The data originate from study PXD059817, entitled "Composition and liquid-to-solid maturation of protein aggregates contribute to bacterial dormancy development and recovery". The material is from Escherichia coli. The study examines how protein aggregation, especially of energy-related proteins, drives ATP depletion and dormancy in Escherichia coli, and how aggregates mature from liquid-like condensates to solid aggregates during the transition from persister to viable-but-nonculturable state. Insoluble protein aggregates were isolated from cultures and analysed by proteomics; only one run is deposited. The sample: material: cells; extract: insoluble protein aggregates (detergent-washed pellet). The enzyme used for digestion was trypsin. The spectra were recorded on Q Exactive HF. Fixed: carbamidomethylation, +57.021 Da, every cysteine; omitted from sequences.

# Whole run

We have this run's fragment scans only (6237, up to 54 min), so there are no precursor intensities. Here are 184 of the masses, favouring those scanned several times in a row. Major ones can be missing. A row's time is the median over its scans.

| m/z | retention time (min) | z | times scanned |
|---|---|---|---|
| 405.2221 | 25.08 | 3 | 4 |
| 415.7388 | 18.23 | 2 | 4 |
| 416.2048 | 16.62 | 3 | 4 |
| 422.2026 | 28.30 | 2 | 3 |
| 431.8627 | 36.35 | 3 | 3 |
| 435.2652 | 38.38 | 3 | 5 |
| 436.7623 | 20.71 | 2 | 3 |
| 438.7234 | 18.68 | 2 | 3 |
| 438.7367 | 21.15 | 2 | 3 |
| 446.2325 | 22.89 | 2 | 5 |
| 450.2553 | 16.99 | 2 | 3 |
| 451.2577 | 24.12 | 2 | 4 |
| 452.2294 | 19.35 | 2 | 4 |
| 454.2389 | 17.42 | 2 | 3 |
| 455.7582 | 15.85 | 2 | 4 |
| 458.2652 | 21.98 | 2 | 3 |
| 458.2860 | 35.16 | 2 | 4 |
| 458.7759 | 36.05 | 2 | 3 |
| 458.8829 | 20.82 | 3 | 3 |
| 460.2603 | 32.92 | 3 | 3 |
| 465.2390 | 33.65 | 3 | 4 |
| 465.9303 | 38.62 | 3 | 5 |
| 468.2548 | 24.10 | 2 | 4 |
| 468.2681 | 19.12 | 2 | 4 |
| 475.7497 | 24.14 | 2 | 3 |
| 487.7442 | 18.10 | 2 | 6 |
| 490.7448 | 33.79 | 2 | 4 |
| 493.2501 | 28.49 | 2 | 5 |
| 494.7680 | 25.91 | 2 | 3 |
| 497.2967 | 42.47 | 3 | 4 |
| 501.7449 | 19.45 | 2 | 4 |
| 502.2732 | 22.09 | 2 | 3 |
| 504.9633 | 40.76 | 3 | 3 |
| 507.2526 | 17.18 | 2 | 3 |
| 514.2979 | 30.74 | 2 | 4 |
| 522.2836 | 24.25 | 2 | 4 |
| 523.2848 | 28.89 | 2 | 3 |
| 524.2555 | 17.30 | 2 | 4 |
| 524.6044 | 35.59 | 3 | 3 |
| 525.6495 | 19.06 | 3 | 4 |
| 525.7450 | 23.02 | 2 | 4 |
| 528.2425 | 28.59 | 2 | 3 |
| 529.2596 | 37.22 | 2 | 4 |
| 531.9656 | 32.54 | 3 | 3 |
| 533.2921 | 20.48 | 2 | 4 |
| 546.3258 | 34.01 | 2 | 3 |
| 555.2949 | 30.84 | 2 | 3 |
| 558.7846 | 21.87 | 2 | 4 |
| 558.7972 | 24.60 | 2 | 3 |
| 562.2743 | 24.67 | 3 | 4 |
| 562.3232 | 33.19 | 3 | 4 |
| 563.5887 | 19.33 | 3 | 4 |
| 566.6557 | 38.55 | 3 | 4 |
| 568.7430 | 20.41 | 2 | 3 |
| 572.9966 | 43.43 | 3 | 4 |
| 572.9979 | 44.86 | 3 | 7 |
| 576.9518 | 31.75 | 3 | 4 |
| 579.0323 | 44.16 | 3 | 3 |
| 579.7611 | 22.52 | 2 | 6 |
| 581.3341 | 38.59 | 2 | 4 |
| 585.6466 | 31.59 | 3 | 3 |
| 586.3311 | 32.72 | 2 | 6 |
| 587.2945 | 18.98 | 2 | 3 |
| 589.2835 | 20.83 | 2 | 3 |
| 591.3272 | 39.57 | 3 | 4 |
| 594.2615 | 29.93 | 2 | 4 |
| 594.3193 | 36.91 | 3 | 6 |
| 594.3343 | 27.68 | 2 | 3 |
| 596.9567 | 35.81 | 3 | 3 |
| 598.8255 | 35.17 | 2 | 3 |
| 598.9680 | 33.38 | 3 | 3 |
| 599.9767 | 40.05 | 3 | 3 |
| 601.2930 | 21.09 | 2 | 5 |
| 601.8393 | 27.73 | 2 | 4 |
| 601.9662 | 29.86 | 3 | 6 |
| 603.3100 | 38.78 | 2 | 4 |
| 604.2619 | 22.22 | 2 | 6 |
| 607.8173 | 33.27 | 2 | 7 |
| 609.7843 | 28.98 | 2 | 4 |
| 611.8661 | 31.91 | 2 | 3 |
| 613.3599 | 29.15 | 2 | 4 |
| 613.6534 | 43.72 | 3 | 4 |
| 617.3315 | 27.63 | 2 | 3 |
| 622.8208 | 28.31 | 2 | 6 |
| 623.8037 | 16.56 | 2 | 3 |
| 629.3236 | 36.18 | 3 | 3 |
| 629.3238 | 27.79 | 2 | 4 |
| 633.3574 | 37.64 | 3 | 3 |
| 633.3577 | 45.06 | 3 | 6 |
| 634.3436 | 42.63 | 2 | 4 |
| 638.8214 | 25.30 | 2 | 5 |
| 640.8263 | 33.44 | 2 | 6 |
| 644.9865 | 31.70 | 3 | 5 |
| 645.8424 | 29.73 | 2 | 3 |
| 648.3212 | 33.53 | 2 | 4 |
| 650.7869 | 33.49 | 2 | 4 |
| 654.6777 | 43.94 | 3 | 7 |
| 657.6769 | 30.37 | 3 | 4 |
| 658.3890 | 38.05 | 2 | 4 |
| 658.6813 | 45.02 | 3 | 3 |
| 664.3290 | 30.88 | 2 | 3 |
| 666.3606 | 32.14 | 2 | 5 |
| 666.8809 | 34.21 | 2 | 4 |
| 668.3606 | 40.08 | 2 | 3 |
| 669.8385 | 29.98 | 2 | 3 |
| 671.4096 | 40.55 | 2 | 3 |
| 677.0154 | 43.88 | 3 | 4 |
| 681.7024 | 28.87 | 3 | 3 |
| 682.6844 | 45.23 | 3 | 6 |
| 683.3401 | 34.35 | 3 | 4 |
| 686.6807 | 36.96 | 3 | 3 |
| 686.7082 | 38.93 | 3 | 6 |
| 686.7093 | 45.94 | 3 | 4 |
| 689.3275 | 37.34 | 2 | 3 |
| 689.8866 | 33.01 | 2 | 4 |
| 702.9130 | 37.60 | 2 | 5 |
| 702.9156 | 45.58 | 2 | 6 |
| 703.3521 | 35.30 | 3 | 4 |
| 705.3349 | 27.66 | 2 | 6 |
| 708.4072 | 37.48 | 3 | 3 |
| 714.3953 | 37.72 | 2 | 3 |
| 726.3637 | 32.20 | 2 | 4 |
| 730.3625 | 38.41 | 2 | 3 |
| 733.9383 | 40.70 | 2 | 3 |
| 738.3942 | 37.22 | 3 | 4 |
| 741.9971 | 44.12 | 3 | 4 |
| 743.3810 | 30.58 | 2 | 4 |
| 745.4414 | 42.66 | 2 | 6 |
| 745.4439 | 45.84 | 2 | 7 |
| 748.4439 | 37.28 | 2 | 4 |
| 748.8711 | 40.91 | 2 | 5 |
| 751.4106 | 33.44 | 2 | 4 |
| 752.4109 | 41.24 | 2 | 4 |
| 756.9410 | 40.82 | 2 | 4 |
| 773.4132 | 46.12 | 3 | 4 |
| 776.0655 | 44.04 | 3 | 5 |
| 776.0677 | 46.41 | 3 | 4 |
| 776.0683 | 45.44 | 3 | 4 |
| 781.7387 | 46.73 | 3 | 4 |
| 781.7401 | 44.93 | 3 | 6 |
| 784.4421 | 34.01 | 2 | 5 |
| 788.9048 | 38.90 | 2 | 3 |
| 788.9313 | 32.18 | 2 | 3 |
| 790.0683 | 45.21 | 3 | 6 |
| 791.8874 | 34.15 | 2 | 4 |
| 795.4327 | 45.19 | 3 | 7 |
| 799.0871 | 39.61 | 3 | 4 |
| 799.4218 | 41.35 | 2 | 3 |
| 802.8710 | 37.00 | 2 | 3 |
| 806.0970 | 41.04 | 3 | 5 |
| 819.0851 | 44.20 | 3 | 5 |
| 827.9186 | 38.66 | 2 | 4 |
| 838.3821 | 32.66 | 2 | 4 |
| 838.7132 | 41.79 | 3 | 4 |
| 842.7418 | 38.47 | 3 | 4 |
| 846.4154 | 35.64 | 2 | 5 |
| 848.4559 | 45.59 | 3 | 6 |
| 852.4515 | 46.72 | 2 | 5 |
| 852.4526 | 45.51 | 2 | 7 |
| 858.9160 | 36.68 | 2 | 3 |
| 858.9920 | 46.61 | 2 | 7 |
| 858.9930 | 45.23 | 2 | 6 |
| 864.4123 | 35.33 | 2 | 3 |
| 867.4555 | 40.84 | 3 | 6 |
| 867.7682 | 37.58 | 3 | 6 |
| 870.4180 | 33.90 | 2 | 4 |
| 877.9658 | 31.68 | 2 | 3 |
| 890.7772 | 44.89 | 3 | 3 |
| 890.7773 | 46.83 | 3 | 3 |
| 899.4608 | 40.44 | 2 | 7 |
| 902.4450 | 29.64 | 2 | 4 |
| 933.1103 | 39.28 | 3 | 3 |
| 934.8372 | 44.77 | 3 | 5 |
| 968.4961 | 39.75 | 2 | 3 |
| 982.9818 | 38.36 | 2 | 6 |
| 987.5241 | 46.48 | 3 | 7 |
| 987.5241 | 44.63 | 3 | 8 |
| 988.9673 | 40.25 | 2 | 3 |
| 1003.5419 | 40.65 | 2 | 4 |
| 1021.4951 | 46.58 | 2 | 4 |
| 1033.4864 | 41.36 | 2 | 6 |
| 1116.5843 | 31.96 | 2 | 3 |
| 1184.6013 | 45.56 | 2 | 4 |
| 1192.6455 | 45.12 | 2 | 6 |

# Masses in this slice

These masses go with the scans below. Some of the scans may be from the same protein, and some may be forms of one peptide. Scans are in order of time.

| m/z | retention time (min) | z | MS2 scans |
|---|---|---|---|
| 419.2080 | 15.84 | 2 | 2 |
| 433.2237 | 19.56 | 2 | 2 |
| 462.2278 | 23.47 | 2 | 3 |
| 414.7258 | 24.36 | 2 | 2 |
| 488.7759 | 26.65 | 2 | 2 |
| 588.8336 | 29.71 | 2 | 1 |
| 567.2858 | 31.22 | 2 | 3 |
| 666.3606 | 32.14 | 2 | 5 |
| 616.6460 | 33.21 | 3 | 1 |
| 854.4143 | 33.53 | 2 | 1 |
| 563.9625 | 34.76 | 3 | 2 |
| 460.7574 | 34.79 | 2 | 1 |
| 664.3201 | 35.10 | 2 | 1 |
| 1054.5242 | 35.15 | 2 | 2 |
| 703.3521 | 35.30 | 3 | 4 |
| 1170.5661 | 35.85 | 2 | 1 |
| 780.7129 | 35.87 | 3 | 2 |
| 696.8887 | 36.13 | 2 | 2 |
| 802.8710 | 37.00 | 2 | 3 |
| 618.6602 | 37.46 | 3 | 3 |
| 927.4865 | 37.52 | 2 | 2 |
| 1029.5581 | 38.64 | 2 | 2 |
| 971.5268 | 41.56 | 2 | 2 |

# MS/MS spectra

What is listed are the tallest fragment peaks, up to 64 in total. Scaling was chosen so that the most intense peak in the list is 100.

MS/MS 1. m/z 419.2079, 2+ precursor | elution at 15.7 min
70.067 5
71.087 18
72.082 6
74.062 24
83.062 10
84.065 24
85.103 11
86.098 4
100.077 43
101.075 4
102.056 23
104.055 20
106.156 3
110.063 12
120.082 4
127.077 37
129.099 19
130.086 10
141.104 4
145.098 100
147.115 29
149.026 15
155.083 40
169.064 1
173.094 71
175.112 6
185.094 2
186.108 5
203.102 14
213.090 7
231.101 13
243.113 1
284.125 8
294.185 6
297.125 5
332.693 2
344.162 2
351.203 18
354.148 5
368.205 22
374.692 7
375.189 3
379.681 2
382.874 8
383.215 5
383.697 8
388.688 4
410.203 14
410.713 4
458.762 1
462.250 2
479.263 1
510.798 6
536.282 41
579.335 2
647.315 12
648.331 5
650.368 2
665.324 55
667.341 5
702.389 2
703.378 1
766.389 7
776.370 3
Interpreted peaks: y1+ +K at 147.115; y2+ +F at 294.185; y3+ +G at 351.203; y4+ +Q at 479.263; y5+ +G at 536.282; y6+ +E at 665.324; y7+ +T at 766.389; y7++ at 383.697; b2+ +AT at 173.094; y1-NH3+ at 130.086; y6-H2O+ at 647.315; y7-H2O++ at 374.692; b2-H2O+ at 155.083; b3-H2O+ at 284.125; a2+ at 145.098; precursor-H2O++ at 410.203; int. TE-CO at 203.102; int. TE-H2O at 213.090; int. TE at 231.101; immonium T at 74.062; immonium E at 102.056; immonium F at 120.082
Candidate peptides:
#1 ATEGQGFK - near certain, 99%

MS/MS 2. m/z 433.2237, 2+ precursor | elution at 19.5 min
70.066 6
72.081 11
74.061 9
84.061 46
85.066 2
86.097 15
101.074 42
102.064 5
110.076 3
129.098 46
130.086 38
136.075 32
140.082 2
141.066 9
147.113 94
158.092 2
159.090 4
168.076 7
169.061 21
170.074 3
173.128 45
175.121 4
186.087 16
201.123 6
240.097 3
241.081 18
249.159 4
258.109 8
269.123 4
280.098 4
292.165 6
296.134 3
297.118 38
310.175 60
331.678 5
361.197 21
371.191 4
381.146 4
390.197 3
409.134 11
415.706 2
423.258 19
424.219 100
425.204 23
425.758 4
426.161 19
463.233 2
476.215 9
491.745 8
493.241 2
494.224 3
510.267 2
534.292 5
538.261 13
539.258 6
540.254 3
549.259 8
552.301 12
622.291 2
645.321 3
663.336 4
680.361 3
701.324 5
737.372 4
Interpreted peaks: y1+ +K at 147.113; y2+ +Y at 310.175; y3+ +L at 423.258; y4+ +E at 552.301; y5+ +Q at 680.361; b2+ +QG at 186.087; y1-NH3+ at 130.086; y2-H2O+ at 292.165; y4-H2O+ at 534.292; y5-NH3+ at 663.336; y5-H2O++ at 331.678; b2-H2O+ at 168.076; b2-NH3+ at 169.061; b3-H2O+ at 296.134; b3-NH3+ at 297.118; b4-NH3+ at 426.161; b5-H2O+ at 538.261; b6-H2O+ at 701.324; a2+ at 158.092; precursor-H2O++ at 424.219; int. QE-H2O at 240.097; int. QE at 258.109; int. QEL at 371.191; immonium L/I at 86.097; immonium Y at 136.075
Candidate peptides:
#1 QGQELYK - near certain, 99%

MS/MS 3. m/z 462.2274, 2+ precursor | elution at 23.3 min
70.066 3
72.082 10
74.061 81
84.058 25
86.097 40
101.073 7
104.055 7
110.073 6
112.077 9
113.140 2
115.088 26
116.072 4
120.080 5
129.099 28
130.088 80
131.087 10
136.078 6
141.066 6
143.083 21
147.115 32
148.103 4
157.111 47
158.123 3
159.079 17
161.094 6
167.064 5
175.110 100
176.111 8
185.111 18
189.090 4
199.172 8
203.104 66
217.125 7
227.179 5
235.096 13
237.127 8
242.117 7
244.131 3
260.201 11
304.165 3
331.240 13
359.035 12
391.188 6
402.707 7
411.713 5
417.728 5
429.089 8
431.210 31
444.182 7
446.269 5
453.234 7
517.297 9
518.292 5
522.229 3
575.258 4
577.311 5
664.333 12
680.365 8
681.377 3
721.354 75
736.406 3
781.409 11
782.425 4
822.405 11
Interpreted peaks: y1+ +K at 147.115; y2+ +L at 260.201; y3+ +A at 331.240; y4+ +D at 446.269; y5+ +M at 577.311; y6+ +S at 664.333; y7+ +G at 721.354; y8+ +T at 822.405; y8++ at 411.713; b2+ +TT at 203.104; y1-NH3+ at 130.088; y8-H2O++ at 402.707; b3-H2O+ at 242.117; a1+ at 74.061; a2+ at 175.110; precursor-H2O++ at 453.234; int. TG-H2O at 141.066; int. TG at 159.079; immonium L/I at 86.097; immonium M at 104.055
Candidate peptides:
#1 TTGSMDALK - near certain, 99%

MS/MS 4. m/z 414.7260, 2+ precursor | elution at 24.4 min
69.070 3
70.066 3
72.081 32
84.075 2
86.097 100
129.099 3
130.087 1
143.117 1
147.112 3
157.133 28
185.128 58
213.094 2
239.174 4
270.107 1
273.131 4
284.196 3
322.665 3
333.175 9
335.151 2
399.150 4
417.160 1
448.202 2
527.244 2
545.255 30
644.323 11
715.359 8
Interpreted peaks: y1+ +K at 147.112; y3+ +GE at 333.175; y4+ +D at 448.202; y5+ +P at 545.255; y5++ at 273.131; y6+ +V at 644.323; y6++ at 322.665; y7+ +A at 715.359; b2+ +IA at 185.128; b3+ +V at 284.196; y1-NH3+ at 130.087; y5-H2O+ at 527.244; a2+ at 157.133; int. PDG at 270.107; int. PDGE at 399.150; immonium P at 70.066; immonium V at 72.081; immonium L/I at 86.097
Candidate peptides:
#1 IAVPDGEK - near certain, 99%

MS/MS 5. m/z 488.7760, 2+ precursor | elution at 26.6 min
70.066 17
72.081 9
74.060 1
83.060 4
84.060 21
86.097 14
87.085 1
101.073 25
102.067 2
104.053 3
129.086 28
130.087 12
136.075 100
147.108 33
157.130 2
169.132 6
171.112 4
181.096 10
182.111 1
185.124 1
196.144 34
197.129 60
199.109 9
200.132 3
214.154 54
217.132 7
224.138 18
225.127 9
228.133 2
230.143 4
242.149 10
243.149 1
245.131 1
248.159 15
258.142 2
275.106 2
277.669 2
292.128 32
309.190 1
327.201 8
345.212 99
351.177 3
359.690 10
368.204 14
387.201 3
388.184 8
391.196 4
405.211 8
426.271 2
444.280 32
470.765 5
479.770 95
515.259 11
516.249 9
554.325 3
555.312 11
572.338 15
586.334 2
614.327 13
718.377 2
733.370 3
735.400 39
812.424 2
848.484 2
Interpreted peaks: y2+ +TK at 248.159; y3+ +P at 345.212; y4+ +V at 444.280; y5+ +Q at 572.338; y6+ +Y at 735.400; y6++ at 368.204; y7+ +I at 848.484; b2+ +QI at 242.149; b3+ +Y at 405.211; y1-NH3+ at 130.087; y3-H2O+ at 327.201; y4-H2O+ at 426.271; y5-H2O+ at 554.325; y5-NH3+ at 555.312; y5-H2O++ at 277.669; y6-NH3+ at 718.377; y6-NH3++ at 359.690; b2-H2O+ at 224.138; b3-H2O+ at 387.201; b3-NH3+ at 388.184; b4-H2O+ at 515.259; b5-H2O+ at 614.327; b7-H2O+ at 812.424; a1+ at 101.073; a2+ at 214.154; precursor-H2O++ at 479.770; int. VP-CO at 169.132; int. PT-CO at 171.112; int. PT-H2O at 181.096; int. VP at 197.129; int. PT at 199.109; int. QV at 228.133; int. YQ at 292.128; int. YQV at 391.196; immonium P at 70.066; immonium V at 72.081; immonium T at 74.060; immonium L/I at 86.097; immonium Y at 136.075
Candidate peptides:
#1 QIYQVPTK - near certain, 99%

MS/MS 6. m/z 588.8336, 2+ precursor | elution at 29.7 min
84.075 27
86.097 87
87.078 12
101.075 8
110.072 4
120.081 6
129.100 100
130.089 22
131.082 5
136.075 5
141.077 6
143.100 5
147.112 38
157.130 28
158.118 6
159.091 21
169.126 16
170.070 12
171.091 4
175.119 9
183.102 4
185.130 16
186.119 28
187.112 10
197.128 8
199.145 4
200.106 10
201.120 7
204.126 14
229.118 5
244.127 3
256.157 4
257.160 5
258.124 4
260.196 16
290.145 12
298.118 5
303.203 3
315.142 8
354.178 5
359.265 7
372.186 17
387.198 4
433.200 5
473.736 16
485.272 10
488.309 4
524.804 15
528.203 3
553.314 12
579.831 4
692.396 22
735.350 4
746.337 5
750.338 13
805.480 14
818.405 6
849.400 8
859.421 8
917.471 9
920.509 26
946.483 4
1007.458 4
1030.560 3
Interpreted peaks: y1+ +K at 147.112; y2+ +I at 260.196; y3+ +V at 359.265; y4+ +E at 488.309; y6+ +GF at 692.396; y7+ +L at 805.480; y8+ +D at 920.509; y9++ +K at 524.804; y10++ +G at 553.314; b3+ +AGK at 257.160; b4+ +D at 372.186; b5+ +L at 485.272; b8+ +GFE at 818.405; b9+ +V at 917.471; b10+ +I at 1030.560; y1-H2O+ at 129.100; b4-H2O+ at 354.178; precursor-H2O++ at 579.831; immonium L/I at 86.097; immonium F at 120.081
Candidate peptides:
#1 AGKDLGFEVIK - near certain, 99%

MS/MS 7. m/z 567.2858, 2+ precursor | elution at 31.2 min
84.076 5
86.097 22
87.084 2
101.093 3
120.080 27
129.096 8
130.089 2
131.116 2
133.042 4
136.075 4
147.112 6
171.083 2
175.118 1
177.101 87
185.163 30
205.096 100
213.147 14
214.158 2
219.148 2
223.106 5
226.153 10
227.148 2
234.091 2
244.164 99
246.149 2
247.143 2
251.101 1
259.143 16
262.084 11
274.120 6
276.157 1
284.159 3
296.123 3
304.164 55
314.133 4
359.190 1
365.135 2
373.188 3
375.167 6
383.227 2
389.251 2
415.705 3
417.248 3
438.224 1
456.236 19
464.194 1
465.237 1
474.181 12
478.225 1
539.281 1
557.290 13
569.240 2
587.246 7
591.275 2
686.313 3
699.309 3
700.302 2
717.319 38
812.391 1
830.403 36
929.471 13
Interpreted peaks: y1+ +K at 147.112; y2+ +P at 244.164; y3+ +D at 359.190; y5+ +TP at 557.290; y6+ +C at 717.319; y7+ +I at 830.403; y7++ at 415.705; y8+ +V at 929.471; y8++ at 465.237; b2+ +GF at 205.096; b3+ +V at 304.164; b4+ +I at 417.248; y2-H2O+ at 226.153; y5-H2O+ at 539.281; y6-H2O+ at 699.309; y7-H2O+ at 812.391; a2+ at 177.101; a4+ at 389.251; int. FV-CO at 219.148; int. CT-CO at 234.091; int. FV at 247.143; int. CT at 262.084; int. IC at 274.120; int. TPD-H2O at 296.123; int. TPD at 314.133; int. VIC at 373.188; int. ICT at 375.167; immonium L/I at 86.097; immonium F at 120.080; immonium C(cam) at 133.042
Candidate peptides:
#1 GFVICTPDPK - near certain, 99%

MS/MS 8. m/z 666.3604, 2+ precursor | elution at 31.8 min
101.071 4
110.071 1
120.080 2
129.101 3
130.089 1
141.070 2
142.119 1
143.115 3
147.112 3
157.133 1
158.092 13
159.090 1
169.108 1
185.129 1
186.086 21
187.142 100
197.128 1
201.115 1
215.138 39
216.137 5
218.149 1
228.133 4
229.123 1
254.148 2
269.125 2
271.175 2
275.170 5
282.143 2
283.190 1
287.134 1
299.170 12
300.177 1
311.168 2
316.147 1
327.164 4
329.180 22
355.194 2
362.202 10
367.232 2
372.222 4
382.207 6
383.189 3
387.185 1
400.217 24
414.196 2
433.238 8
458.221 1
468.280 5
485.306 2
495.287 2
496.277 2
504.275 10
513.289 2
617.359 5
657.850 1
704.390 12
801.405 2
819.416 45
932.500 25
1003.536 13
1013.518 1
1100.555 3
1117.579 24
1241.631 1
Interpreted peaks: y1+ +K at 147.112; y2+ +A at 218.149; y3+ +G at 275.170; y4+ +S at 362.202; y5+ +A at 433.238; y6+ +A at 504.275; y7+ +L at 617.359; y8+ +S at 704.390; y9+ +D at 819.416; y10+ +I at 932.500; y11+ +A at 1003.536; y12+ +N at 1117.579; b2+ +TL at 215.138; b3+ +N at 329.180; b4+ +A at 400.217; y1-H2O+ at 129.101; y7-H2O++ at 300.177; y9-H2O+ at 801.405; y12-NH3+ at 1100.555; b2-H2O+ at 197.128; b3-H2O+ at 311.168; b4-H2O+ at 382.207; b4-NH3+ at 383.189; b5-H2O+ at 495.287; b5-NH3+ at 496.277; a2+ at 187.142; a4+ at 372.222; precursor-NH3++ at 657.850; int. AI-CO at 157.133; int. NA-CO at 158.092; int. AI at 185.129; int. NA at 186.086; int. LN at 228.133; int. AASG at 287.134; int. LNA at 299.170; int. IDS at 316.147; int. AIDS at 387.185; int. NAID at 414.196
Candidate peptides:
#1 TLNAIDSLAASGAK - near certain, 99%

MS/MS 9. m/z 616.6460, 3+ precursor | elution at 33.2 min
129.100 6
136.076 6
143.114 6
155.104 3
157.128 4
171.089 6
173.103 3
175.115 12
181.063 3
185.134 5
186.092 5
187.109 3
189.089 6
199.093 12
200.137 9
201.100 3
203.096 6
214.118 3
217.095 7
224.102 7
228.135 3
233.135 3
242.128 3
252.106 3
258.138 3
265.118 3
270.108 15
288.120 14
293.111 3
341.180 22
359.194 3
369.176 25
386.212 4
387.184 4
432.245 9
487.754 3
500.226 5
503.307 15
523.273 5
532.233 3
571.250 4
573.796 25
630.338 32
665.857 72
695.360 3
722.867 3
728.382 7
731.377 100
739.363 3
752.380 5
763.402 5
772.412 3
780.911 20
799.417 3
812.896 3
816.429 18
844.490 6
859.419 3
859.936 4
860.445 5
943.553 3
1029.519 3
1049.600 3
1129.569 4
Interpreted peaks: y4+ at 503.307; y8++ at 487.754; y9++ +A at 523.273; y10++ +T at 573.796; y11++ +I at 630.338; y12++ +A at 665.857; y13++ +M at 731.377; y14++ +V at 780.911; y15++ +A at 816.429; b3+ +ESA at 288.120; b4+ +V at 387.184; y13-NH3++ at 722.867; b3-H2O+ at 270.108; b4-H2O+ at 369.176; b6-H2O+ at 571.250; a2+ at 189.089; a4+ at 359.194
Candidate peptides:
#1 ESAVMAITANELDTARR - near certain, 99%

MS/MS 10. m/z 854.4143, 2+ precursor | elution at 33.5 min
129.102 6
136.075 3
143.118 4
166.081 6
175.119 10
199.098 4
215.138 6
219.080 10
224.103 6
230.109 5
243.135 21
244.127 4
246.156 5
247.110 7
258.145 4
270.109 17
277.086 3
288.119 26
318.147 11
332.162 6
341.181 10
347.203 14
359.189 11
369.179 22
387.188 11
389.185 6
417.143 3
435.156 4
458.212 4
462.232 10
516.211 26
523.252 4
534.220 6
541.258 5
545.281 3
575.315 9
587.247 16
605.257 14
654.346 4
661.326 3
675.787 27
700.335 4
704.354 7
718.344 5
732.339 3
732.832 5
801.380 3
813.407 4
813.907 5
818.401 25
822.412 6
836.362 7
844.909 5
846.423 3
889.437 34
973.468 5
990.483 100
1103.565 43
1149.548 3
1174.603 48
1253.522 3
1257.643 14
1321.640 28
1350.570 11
Compared with scan 9, the neutral mass is about 140.10 Da lighter. The peaks in common include scan 9's b3+ and b4+. Shifted by that mass, divided by the ion's charge: scan 9's y13++ to 661.326 (y12++ here).
Interpreted peaks: y1+ +R at 175.119; y2+ +A at 246.156; y3+ +T at 347.203; y4+ +D at 462.232; y5+ +L at 575.315; y6+ +E at 704.354; y7+ +N at 818.401; y8+ +A at 889.437; y9+ +T at 990.483; y10+ +I at 1103.565; y11+ +A at 1174.603; y12+ +M[+15.9949] at 1321.640; y12++ at 661.326; b3+ +ESA at 288.119; b4+ +V at 387.188; b5+ +M[+15.9949] at 534.220; b6+ +A at 605.257; b7+ +I at 718.344; y9-NH3+ at 973.468; y12-CH4SO+ at 1257.643; b3-H2O+ at 270.109; b4-H2O+ at 369.179; b5-H2O+ at 516.211; b6-CH4SO+ at 541.258; b6-H2O+ at 587.247; b7-CH4SO+ at 654.346; b7-H2O+ at 700.335; b8-H2O+ at 801.380; precursor-CH4SO++ at 822.412; int. IT at 215.138; int. M[+15.9949]A at 219.080; int. EL at 243.135; int. VM[+15.9949] at 247.110; int. SAV at 258.145; int. AVM[+15.9949] at 318.147; int. M[+15.9949]AI at 332.162; int. AVM[+15.9949]A at 389.185
Candidate peptides:
#1 ESAVM[+15.9949]AITANELDTAR - near certain, 99%

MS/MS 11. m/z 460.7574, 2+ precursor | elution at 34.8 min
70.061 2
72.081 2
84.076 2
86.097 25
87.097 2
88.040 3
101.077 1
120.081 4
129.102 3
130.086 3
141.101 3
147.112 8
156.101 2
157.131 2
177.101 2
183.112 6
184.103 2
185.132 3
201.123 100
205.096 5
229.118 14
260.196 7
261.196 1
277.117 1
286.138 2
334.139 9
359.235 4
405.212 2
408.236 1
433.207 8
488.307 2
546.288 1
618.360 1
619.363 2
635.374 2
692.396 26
Against scan 6, this peptide measures about 256.15 Da lighter. Recurring here: that scan's y1+, y2+, y4+ and y6+. Moved by the same mass: scan 6's b5+ to 229.118 (b2+ here).
Interpreted peaks: y1+ +K at 147.112; y2+ +I at 260.196; y4+ +EV at 488.307; y5+ +F at 635.374; y6+ +G at 692.396; b2+ +DL at 229.118; b3+ +G at 286.138; b4+ +F at 433.207; y1-H2O+ at 129.102; y1-NH3+ at 130.086; a1+ at 88.040; a2+ at 201.123; a4+ at 405.212; int. GF-CO at 177.101; int. GF at 205.096; int. FE at 277.117; int. GFE at 334.139; immonium V at 72.081; immonium L/I at 86.097; immonium F at 120.081
Candidate peptides:
#1 DLGFEVIK - near certain, 99%

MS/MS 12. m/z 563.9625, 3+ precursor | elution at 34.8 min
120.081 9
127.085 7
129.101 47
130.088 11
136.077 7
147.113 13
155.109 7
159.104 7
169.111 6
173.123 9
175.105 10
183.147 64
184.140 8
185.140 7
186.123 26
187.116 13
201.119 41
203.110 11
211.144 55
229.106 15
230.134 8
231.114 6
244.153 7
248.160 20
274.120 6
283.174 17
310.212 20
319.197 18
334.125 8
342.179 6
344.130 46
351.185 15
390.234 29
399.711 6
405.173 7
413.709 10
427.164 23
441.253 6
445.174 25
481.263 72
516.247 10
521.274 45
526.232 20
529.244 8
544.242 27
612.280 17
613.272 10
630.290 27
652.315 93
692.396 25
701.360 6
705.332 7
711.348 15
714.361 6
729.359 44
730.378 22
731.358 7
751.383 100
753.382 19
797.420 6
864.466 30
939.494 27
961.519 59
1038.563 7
Interpreted peaks: y1+ +K at 147.113; y2+ +T at 248.160; y3+ +A at 319.197; y4+ +A at 390.234; y5+ +M at 521.274; y6+ +M at 652.315; y7+ +V at 751.383; y8+ +L at 864.466; y9+ +P at 961.519; y9++ at 481.263; b2+ +GK at 186.123; b3+ +P at 283.174; b5+ +MD at 529.244; b6+ +T at 630.290; b7+ +V at 729.359; b8++ +P at 413.709; b9+ +L at 939.494; b10+ +V at 1038.563; y1-H2O+ at 129.101; y1-NH3+ at 130.088; b6-H2O+ at 612.280; b7-H2O+ at 711.348; a7+ at 701.360; int. PL-CO at 183.147; int. PL at 211.144; int. VM at 231.114; int. MAA at 274.120; int. VPL at 310.212; int. MMA at 334.125; int. PLVM at 441.253; int. PMDT at 445.174; int. PMDTV at 544.242
Candidate peptides:
#1 GKPMDTVPLVMMAATK - near certain, 99%

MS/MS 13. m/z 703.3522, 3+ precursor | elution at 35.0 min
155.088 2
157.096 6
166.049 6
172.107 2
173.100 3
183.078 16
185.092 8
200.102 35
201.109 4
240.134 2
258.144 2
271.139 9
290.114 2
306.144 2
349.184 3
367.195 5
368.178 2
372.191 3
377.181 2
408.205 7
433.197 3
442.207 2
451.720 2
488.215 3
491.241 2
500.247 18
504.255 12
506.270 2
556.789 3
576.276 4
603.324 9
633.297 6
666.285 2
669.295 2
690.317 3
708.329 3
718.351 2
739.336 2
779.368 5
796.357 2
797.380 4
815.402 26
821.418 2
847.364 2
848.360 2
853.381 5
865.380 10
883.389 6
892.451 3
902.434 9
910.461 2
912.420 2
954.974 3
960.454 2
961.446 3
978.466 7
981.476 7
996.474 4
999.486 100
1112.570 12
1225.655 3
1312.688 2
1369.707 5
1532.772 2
Interpreted peaks: y3+ +GYK at 367.195; y4+ +H at 504.255; y5+ +V at 603.324; y6+ +D at 718.351; y7+ +P at 815.402; y7++ at 408.205; y8+ +S at 902.434; y8++ at 451.720; y9+ +P at 999.486; y9++ at 500.247; y10+ +L at 1112.570; y10++ at 556.789; y11+ +L at 1225.655; y12+ +S at 1312.688; y13+ +G at 1369.707; y14+ +Y at 1532.772; y18++ at 954.974; b2+ +AQ at 200.102; b3+ +A at 271.139; b4+ +T at 372.191; b6+ +GF at 576.276; b7+ +Y at 739.336; b8+ +G at 796.357; b9+ +S at 883.389; b10+ +L at 996.474; b19++ at 981.476; y3-H2O+ at 349.184; y9-H2O++ at 491.241; b2-NH3+ at 183.078; b9-H2O+ at 865.380; b10-H2O+ at 978.466; a2+ at 172.107; int. PS-CO at 157.096; int. PS at 185.092; int. GSL-H2O at 240.134; int. GSL at 258.144; int. TGF at 306.144; int. ATGF at 377.181; int. PSPDVH at 633.297; int. PDVHGY at 669.295
Candidate peptides:
#1 AQATGFYGSLLPSPDVHGYK - near certain, 99%

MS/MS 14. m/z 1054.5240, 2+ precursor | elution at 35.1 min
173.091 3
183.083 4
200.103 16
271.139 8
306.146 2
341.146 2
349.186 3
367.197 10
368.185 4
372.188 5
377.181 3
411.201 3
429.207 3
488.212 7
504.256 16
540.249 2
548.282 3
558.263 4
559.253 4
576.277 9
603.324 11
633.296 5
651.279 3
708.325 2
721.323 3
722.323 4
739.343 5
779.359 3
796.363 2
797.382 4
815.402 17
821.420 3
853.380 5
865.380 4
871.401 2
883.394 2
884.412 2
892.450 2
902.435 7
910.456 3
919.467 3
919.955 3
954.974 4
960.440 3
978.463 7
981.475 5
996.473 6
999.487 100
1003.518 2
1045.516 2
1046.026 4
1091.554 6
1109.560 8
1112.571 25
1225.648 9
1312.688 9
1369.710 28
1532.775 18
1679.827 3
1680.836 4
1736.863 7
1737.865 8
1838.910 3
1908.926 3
Same neutral mass as scan 13, in a different charge state and at about the same time. Shared peaks include that scan's y8+, y9+, y10+, y11+, y12+, y13+, y14+ and y18++.
Interpreted peaks: y3+ +GYK at 367.197; y4+ +H at 504.256; y5+ +V at 603.324; y7+ +PD at 815.402; y8+ +S at 902.435; y9+ +P at 999.487; y10+ +L at 1112.571; y11+ +L at 1225.648; y12+ +S at 1312.688; y13+ +G at 1369.710; y14+ +Y at 1532.775; y15+ +F at 1679.827; y16+ +G at 1736.863; y18++ +AT at 954.974; b2+ +AQ at 200.103; b3+ +A at 271.139; b4+ +T at 372.188; b5+ +G at 429.207; b6+ +F at 576.277; b7+ +Y at 739.343; b8+ +G at 796.363; b9+ +S at 883.394; b10+ +L at 996.473; b11+ +L at 1109.560; b19++ at 981.475; y3-H2O+ at 349.186; y10-NH3++ at 548.282; y17-H2O++ at 910.456; b5-H2O+ at 411.201; b6-H2O+ at 558.263; b6-NH3+ at 559.253; b7-H2O+ at 721.323; b9-H2O+ at 865.380; b10-H2O+ at 978.463; b11-H2O+ at 1091.554; precursor-H2O++ at 1045.516; int. AT at 173.091; int. TGF at 306.146; int. ATGF at 377.181; int. PSPDVH at 633.296; precursor-H2O++ 13C at 1046.026; y15+ 13C at 1680.836; y16+ 13C at 1737.865
Candidate peptides:
#1 AQATGFYGSLLPSPDVHGYK - near certain, 99%

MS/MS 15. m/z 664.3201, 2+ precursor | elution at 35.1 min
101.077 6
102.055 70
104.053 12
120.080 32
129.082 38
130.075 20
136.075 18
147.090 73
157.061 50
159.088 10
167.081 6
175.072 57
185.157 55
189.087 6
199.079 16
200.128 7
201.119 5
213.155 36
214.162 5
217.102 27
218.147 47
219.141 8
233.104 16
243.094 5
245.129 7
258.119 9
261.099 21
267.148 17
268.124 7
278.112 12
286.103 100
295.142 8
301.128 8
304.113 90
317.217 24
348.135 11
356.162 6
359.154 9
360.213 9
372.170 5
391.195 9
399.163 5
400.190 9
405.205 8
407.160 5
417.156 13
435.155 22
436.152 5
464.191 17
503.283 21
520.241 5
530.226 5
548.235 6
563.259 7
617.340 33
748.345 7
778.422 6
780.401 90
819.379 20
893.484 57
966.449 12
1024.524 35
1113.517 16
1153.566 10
Interpreted peaks: y2+ +AK at 218.147; y3+ +V at 317.217; y5+ +NW at 617.340; y6+ +Y at 780.401; y7+ +L at 893.484; y8+ +M at 1024.524; y9+ +E at 1153.566; b2+ +SS at 175.072; b3+ +E at 304.113; b4+ +M at 435.155; b5+ +L at 548.235; b2-H2O+ at 157.061; b3-H2O+ at 286.103; b5-H2O+ at 530.226; a4+ at 407.160; a5+ at 520.241; int. ML at 245.129; int. YN at 278.112; int. NW at 301.128; int. LYN at 391.195; int. YNW at 464.191; int. YNWV at 563.259; immonium E at 102.055; immonium M at 104.053; immonium Y at 136.075
Candidate peptides:
#1 SSEMLYNWVAK - near certain, 99%

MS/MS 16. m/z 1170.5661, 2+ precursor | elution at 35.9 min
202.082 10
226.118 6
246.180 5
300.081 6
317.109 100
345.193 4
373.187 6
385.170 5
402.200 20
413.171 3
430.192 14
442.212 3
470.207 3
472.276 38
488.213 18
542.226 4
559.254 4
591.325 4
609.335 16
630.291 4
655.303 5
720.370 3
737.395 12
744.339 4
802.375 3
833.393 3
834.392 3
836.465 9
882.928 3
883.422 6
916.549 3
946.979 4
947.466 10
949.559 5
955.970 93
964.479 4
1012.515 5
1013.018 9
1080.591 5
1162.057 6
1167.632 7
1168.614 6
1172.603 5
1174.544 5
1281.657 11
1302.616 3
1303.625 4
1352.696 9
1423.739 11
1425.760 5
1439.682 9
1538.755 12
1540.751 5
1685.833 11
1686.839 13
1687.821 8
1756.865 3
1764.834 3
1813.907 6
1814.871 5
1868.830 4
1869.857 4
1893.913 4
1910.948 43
Interpreted peaks: y2+ +VK at 246.180; y4+ +PE at 472.276; y5+ +H at 609.335; y6+ +Q at 737.395; y7+ +V at 836.465; y8+ +L at 949.559; y9+ +M at 1080.591; y10+ +S at 1167.632; y11+ +N at 1281.657; y12+ +A at 1352.696; y13+ +A at 1423.739; y14+ +D at 1538.755; y15+ +F at 1685.833; y16+ +A at 1756.865; y17+ +G at 1813.907; y18+ +P at 1910.948; y18++ at 955.970; y19++ +I at 1012.515; b2+ +SN at 202.082; b3+ +D at 317.109; b4+ +I at 430.192; b7+ +PGA at 655.303; b8+ +F at 802.375; b18+ at 1868.830; y5-H2O+ at 591.325; y6-NH3+ at 720.370; y18-NH3+ at 1893.913; y18-H2O++ at 946.979; y18-NH3++ at 947.466; b3-NH3+ at 300.081; b4-NH3+ at 413.171; a4+ at 402.200; precursor-NH3++ at 1162.057; int. PGA at 226.118; int. PGAF at 373.187; int. PGAFD at 488.213; int. PGAFDA at 559.254; y19++ 13C at 1013.018; y15+ 13C at 1686.839
Candidate peptides:
#1 SNDIPGAFDAANSMLVQHPEVK - near certain, 99%

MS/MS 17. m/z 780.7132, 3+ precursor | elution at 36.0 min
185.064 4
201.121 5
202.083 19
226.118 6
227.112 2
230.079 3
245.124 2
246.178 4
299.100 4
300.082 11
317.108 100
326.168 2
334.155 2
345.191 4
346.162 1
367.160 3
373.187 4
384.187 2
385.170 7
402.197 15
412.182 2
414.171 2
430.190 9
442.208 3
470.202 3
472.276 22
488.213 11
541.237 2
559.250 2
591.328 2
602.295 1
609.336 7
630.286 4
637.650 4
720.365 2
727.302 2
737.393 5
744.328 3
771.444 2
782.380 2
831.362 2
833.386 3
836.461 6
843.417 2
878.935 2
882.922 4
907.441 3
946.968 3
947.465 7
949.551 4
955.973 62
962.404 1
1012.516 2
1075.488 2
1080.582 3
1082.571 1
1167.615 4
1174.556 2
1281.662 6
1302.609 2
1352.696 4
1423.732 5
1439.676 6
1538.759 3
The same neutral mass as scan 16, at another charge and at about the same time. The peaks in common include that scan's y9+, y10+, y11+, y12+, y13+, y14+, y18++ and y19++.
Interpreted peaks: y2+ +VK at 246.178; y4+ +PE at 472.276; y5+ +H at 609.336; y6+ +Q at 737.393; y7+ +V at 836.461; y8+ +L at 949.551; y9+ +M at 1080.582; y10+ +S at 1167.615; y11+ +N at 1281.662; y12+ +A at 1352.696; y13+ +A at 1423.732; y14+ +D at 1538.759; y15++ +F at 843.417; y16++ +A at 878.935; y17++ +G at 907.441; y18++ +P at 955.973; y19++ +I at 1012.516; b2+ +SN at 202.083; b3+ +D at 317.108; b4+ +I at 430.190; y5-H2O+ at 591.328; y6-NH3+ at 720.365; y18-H2O++ at 946.968; y18-NH3++ at 947.465; b3-H2O+ at 299.100; b3-NH3+ at 300.082; b4-H2O+ at 412.182; a4+ at 402.197; int. PGA at 226.118; int. DIP at 326.168; int. PGAF at 373.187; int. PGAFD at 488.213; int. PGAFDA at 559.250
Candidate peptides:
#1 SNDIPGAFDAANSMLVQHPEVK - near certain, 99%

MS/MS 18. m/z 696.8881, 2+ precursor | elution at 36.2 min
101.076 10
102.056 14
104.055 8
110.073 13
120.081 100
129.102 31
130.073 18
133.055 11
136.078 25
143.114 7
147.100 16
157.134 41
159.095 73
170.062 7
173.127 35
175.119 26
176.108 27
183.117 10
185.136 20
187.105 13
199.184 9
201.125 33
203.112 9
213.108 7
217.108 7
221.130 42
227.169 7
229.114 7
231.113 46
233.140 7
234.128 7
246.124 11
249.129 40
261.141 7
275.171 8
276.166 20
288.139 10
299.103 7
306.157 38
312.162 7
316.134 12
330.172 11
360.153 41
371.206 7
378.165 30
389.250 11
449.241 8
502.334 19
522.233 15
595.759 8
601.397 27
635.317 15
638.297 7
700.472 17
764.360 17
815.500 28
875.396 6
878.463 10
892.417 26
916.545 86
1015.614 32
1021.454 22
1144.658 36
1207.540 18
Interpreted peaks: y1+ +R at 175.119; y2+ +T at 276.166; y3+ +I at 389.250; y4+ +L at 502.334; y5+ +V at 601.397; y6+ +V at 700.472; y7+ +D at 815.500; y8+ +T at 916.545; y9+ +V at 1015.614; y10+ +E at 1144.658; b3+ +FTE at 378.165; b2-H2O+ at 231.113; b3-H2O+ at 360.153; a2+ at 221.130; int. VT-CO at 173.127; int. VT at 201.125; immonium E at 102.056; immonium F at 120.081
Candidate peptides:
#1 FTEVTDVVLITR - near certain, 99%

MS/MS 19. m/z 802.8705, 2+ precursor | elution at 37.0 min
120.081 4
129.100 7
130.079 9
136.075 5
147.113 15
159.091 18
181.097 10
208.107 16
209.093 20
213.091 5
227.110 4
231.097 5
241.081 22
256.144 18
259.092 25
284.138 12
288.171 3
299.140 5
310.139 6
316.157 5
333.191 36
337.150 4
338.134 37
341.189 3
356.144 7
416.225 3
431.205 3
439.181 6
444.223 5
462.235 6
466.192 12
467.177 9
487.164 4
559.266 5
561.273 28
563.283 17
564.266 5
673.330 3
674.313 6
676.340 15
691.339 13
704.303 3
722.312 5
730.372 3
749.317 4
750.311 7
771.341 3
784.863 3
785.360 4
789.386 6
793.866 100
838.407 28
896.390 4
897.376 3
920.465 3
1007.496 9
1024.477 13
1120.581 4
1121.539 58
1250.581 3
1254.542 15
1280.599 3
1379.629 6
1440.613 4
Interpreted peaks: y1+ +K at 147.113; y2+ +W at 333.191; y3+ +E at 462.235; y4+ +T at 563.283; y5+ +Q at 691.339; y6+ +F at 838.407; y8+ +PW at 1121.539; y8++ at 561.273; y9+ +E at 1250.581; y10+ +E at 1379.629; y1-H2O+ at 129.100; y3-H2O+ at 444.223; y5-H2O+ at 673.330; y5-NH3+ at 674.313; b2-H2O+ at 208.107; b2-NH3+ at 209.093; b3-H2O+ at 337.150; b3-NH3+ at 338.134; b4-H2O+ at 466.192; b4-NH3+ at 467.177; b6-H2O+ at 749.317; b6-NH3+ at 750.311; b7-H2O+ at 896.390; b7-NH3+ at 897.376; b10-H2O+ at 1254.542; b11-H2O+ at 1440.613; precursor-H2O++ at 793.866; int. TE at 231.097; int. EE-H2O at 241.081; int. PW-CO at 256.144; int. EE at 259.092; int. PW at 284.138; int. PEE at 356.144; int. PWF at 431.205; int. PWFQ at 559.266; immonium F at 120.081; immonium W at 159.091
Candidate peptides:
#1 QPEEPWFQTEWK - near certain, 99%

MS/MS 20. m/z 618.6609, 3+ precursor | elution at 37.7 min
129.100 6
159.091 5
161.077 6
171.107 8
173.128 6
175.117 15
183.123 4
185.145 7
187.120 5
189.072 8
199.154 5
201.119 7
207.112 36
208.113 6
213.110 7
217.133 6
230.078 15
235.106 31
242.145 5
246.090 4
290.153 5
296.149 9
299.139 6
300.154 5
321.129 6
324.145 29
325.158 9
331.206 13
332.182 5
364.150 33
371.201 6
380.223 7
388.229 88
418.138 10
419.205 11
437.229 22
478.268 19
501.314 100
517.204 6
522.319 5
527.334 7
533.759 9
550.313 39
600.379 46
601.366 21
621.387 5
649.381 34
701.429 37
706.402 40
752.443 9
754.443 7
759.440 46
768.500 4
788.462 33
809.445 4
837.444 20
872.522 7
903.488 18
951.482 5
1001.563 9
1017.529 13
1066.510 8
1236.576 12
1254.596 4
Interpreted peaks: y1+ +R at 175.117; y3+ +GV at 331.206; y4+ +G at 388.229; y5+ +L at 501.314; y6+ +V at 600.379; y7+ +T at 701.429; y8+ +S at 788.462; y9+ +D at 903.488; y10+ +N at 1017.529; b2+ +HW at 324.145; b3+ +L at 437.229; b4+ +I at 550.313; b5+ +V at 649.381; b6+ +G at 706.402; b7+ +M at 837.444; b8+ +N at 951.482; b9+ +D at 1066.510; b9++ at 533.759; b11+ +ST at 1254.596; y4-NH3+ at 371.201; b11-H2O+ at 1236.576; a2+ at 296.149; a4+ at 522.319; a5+ at 621.387; a7+ at 809.445; int. ND at 230.078; int. MN at 246.090; int. GMND at 418.138; immonium W at 159.091
Candidate peptides:
#1 HWLIVGMNDSTVLGGVR - near certain, 99%

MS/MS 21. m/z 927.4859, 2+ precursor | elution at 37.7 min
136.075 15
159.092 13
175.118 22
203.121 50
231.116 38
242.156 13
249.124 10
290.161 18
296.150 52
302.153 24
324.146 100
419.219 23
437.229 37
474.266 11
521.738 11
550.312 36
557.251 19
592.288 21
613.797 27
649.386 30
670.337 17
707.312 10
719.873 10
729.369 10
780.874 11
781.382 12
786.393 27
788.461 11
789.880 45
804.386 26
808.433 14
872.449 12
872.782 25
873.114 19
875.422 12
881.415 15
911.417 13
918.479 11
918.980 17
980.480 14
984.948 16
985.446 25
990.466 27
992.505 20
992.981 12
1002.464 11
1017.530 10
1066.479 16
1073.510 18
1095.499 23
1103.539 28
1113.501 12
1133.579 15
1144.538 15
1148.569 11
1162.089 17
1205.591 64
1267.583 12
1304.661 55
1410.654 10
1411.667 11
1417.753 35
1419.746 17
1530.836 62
Same neutral mass as scan 20, at another charge and at about the same time. The peaks in common include scan 20's b2+, b3+, b4+, b5+, y1+, y8+ and y10+.
Interpreted peaks: y1+ +R at 175.118; y8+ at 788.461; y10+ +ND at 1017.530; y11+ +M at 1148.569; y12+ +G at 1205.591; y13+ +V at 1304.661; y14+ +I at 1417.753; y15+ +L at 1530.836; b2+ +HW at 324.146; b3+ +L at 437.229; b4+ +I at 550.312; b5+ +V at 649.386; b3-H2O+ at 419.219; a2+ at 296.150; precursor-H2O++ at 918.479; precursor-NH3++ at 918.980; immonium W at 159.092
Candidate peptides:
#1 HWLIVGMNDSTVLGGVR - near certain, 99%

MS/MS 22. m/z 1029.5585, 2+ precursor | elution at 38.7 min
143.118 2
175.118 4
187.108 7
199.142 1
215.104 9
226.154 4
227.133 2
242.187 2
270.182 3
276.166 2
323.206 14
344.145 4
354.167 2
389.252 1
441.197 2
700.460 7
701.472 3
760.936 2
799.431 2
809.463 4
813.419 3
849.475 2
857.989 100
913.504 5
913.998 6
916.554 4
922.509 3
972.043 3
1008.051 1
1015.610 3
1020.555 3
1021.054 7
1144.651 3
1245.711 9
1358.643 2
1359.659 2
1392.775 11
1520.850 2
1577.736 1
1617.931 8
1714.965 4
Relative to scan 18, the neutral mass is about 665.34 Da heavier. Shared peaks include that scan's y1+, y2+, y3+, y6+, y8+, y9+ and y10+.
Interpreted peaks: y1+ +R at 175.118; y2+ +T at 276.166; y3+ +I at 389.252; y6+ +VVL at 700.460; y8+ +TD at 916.554; y9+ +V at 1015.610; y10+ +E at 1144.651; y11+ +T at 1245.711; y12+ +F at 1392.775; y13+ +K at 1520.850; y13++ at 760.936; y14+ +P at 1617.931; y14++ at 809.463; y15+ +P at 1714.965; y15++ at 857.989; y16++ +E at 922.509; y17++ +V at 972.043; b2+ +DV at 215.104; b3+ +E at 344.145; b4+ +P at 441.197; b7+ +PKF at 813.419; b12+ at 1358.643; y15-NH3++ at 849.475; y16-H2O++ at 913.504; y16-NH3++ at 913.998; a2+ at 187.108; precursor-H2O++ at 1020.555; precursor-NH3++ at 1021.054; int. PK at 226.154; int. PPK at 323.206
Candidate peptides:
#1 DVEPPKFTEVTDVVLITR - near certain, 99%

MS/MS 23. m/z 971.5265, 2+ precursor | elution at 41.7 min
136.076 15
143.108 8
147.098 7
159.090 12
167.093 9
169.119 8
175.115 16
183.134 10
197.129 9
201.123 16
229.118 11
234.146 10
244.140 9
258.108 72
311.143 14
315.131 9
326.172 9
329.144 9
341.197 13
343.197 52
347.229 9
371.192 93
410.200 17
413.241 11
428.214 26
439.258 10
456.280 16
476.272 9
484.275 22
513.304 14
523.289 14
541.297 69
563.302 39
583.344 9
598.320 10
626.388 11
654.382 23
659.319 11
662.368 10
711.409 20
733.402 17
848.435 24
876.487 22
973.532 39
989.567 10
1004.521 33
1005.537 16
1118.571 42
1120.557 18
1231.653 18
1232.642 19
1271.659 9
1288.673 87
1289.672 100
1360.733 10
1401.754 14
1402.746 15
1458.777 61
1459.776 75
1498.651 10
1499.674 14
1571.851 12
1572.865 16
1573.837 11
Interpreted peaks: y2+ +SK at 234.146; y3+ +L at 347.229; y4+ +E at 476.272; y5+ +S at 563.302; y6+ +V at 662.368; y7+ +A at 733.402; y8+ +D at 848.435; y10+ +GV at 1004.521; y11+ +N at 1118.571; y12+ +I at 1231.653; y13+ +G at 1288.673; y14+ +I at 1401.754; y15+ +G at 1458.777; y16+ +I at 1571.851; b3+ +AAD at 258.108; b4+ +I at 371.192; b5+ +I at 484.275; b6+ +G at 541.297; b7+ +I at 654.382; b8+ +G at 711.409; y13-NH3+ at 1271.659; b6-H2O+ at 523.289; a4+ at 343.197; a5+ at 456.280; a6+ at 513.304; a7+ at 626.388; int. LS at 201.123; int. DI at 229.118; int. ADII at 413.241; y13+ 13C at 1289.672; y14+ 13C at 1402.746; y15+ 13C at 1459.776; y16+ 13C at 1572.865
Candidate peptides:
#1 AADIIGIGINGVDAVSELSK - near certain, 99%

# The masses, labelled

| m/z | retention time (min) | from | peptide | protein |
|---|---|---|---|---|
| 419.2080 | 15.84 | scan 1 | ATEGQGFK | araF |
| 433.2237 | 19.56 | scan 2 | QGQELYK | araF |
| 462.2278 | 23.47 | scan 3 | TTGSMDALK | araF |
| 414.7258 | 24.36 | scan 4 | IAVPDGEK | araF |
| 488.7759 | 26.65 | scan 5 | QIYQVPTK | araF |
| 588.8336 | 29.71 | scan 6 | AGKDLGFEVIK | araF |
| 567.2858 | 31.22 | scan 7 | GFVICTPDPK | araF |
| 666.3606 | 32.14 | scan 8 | TLNAIDSLAASGAK | araF |
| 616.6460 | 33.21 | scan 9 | ESAVMAITANELDTARR | araF |
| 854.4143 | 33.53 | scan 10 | ESAVM[+15.9949]AITANELDTAR | araF |
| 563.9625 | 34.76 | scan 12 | GKPMDTVPLVMMAATK | araF |
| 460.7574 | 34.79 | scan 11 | DLGFEVIK | araF |
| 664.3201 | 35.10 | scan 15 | SSEMLYNWVAK | araF |
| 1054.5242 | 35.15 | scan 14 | AQATGFYGSLLPSPDVHGYK | araF |
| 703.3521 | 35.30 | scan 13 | AQATGFYGSLLPSPDVHGYK | araF |
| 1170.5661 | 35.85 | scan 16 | SNDIPGAFDAANSMLVQHPEVK | araF |
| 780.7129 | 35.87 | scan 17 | SNDIPGAFDAANSMLVQHPEVK | araF |
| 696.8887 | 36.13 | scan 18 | FTEVTDVVLITR | araF |
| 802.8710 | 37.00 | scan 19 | QPEEPWFQTEWK | araF |
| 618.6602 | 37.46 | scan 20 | HWLIVGMNDSTVLGGVR | araF |
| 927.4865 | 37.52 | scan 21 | HWLIVGMNDSTVLGGVR | araF |
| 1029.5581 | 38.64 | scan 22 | DVEPPKFTEVTDVVLITR | araF |
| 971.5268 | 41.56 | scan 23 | AADIIGIGINGVDAVSELSK | araF |

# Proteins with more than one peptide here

- Scans 1, 2, 3, 4, 5, 6, 7, 8, 9, 10, 11, 12, 13, 14, 15, 16, 17, 18, 19, 20, 21, 22 and 23: 20 peptides of L-arabinose-binding periplasmic protein (araF, P02924). These scans cover residues 34-45, 50-92, 120-135, 140-146, 157-173, 175-183 and 191-314 of its 329 residues.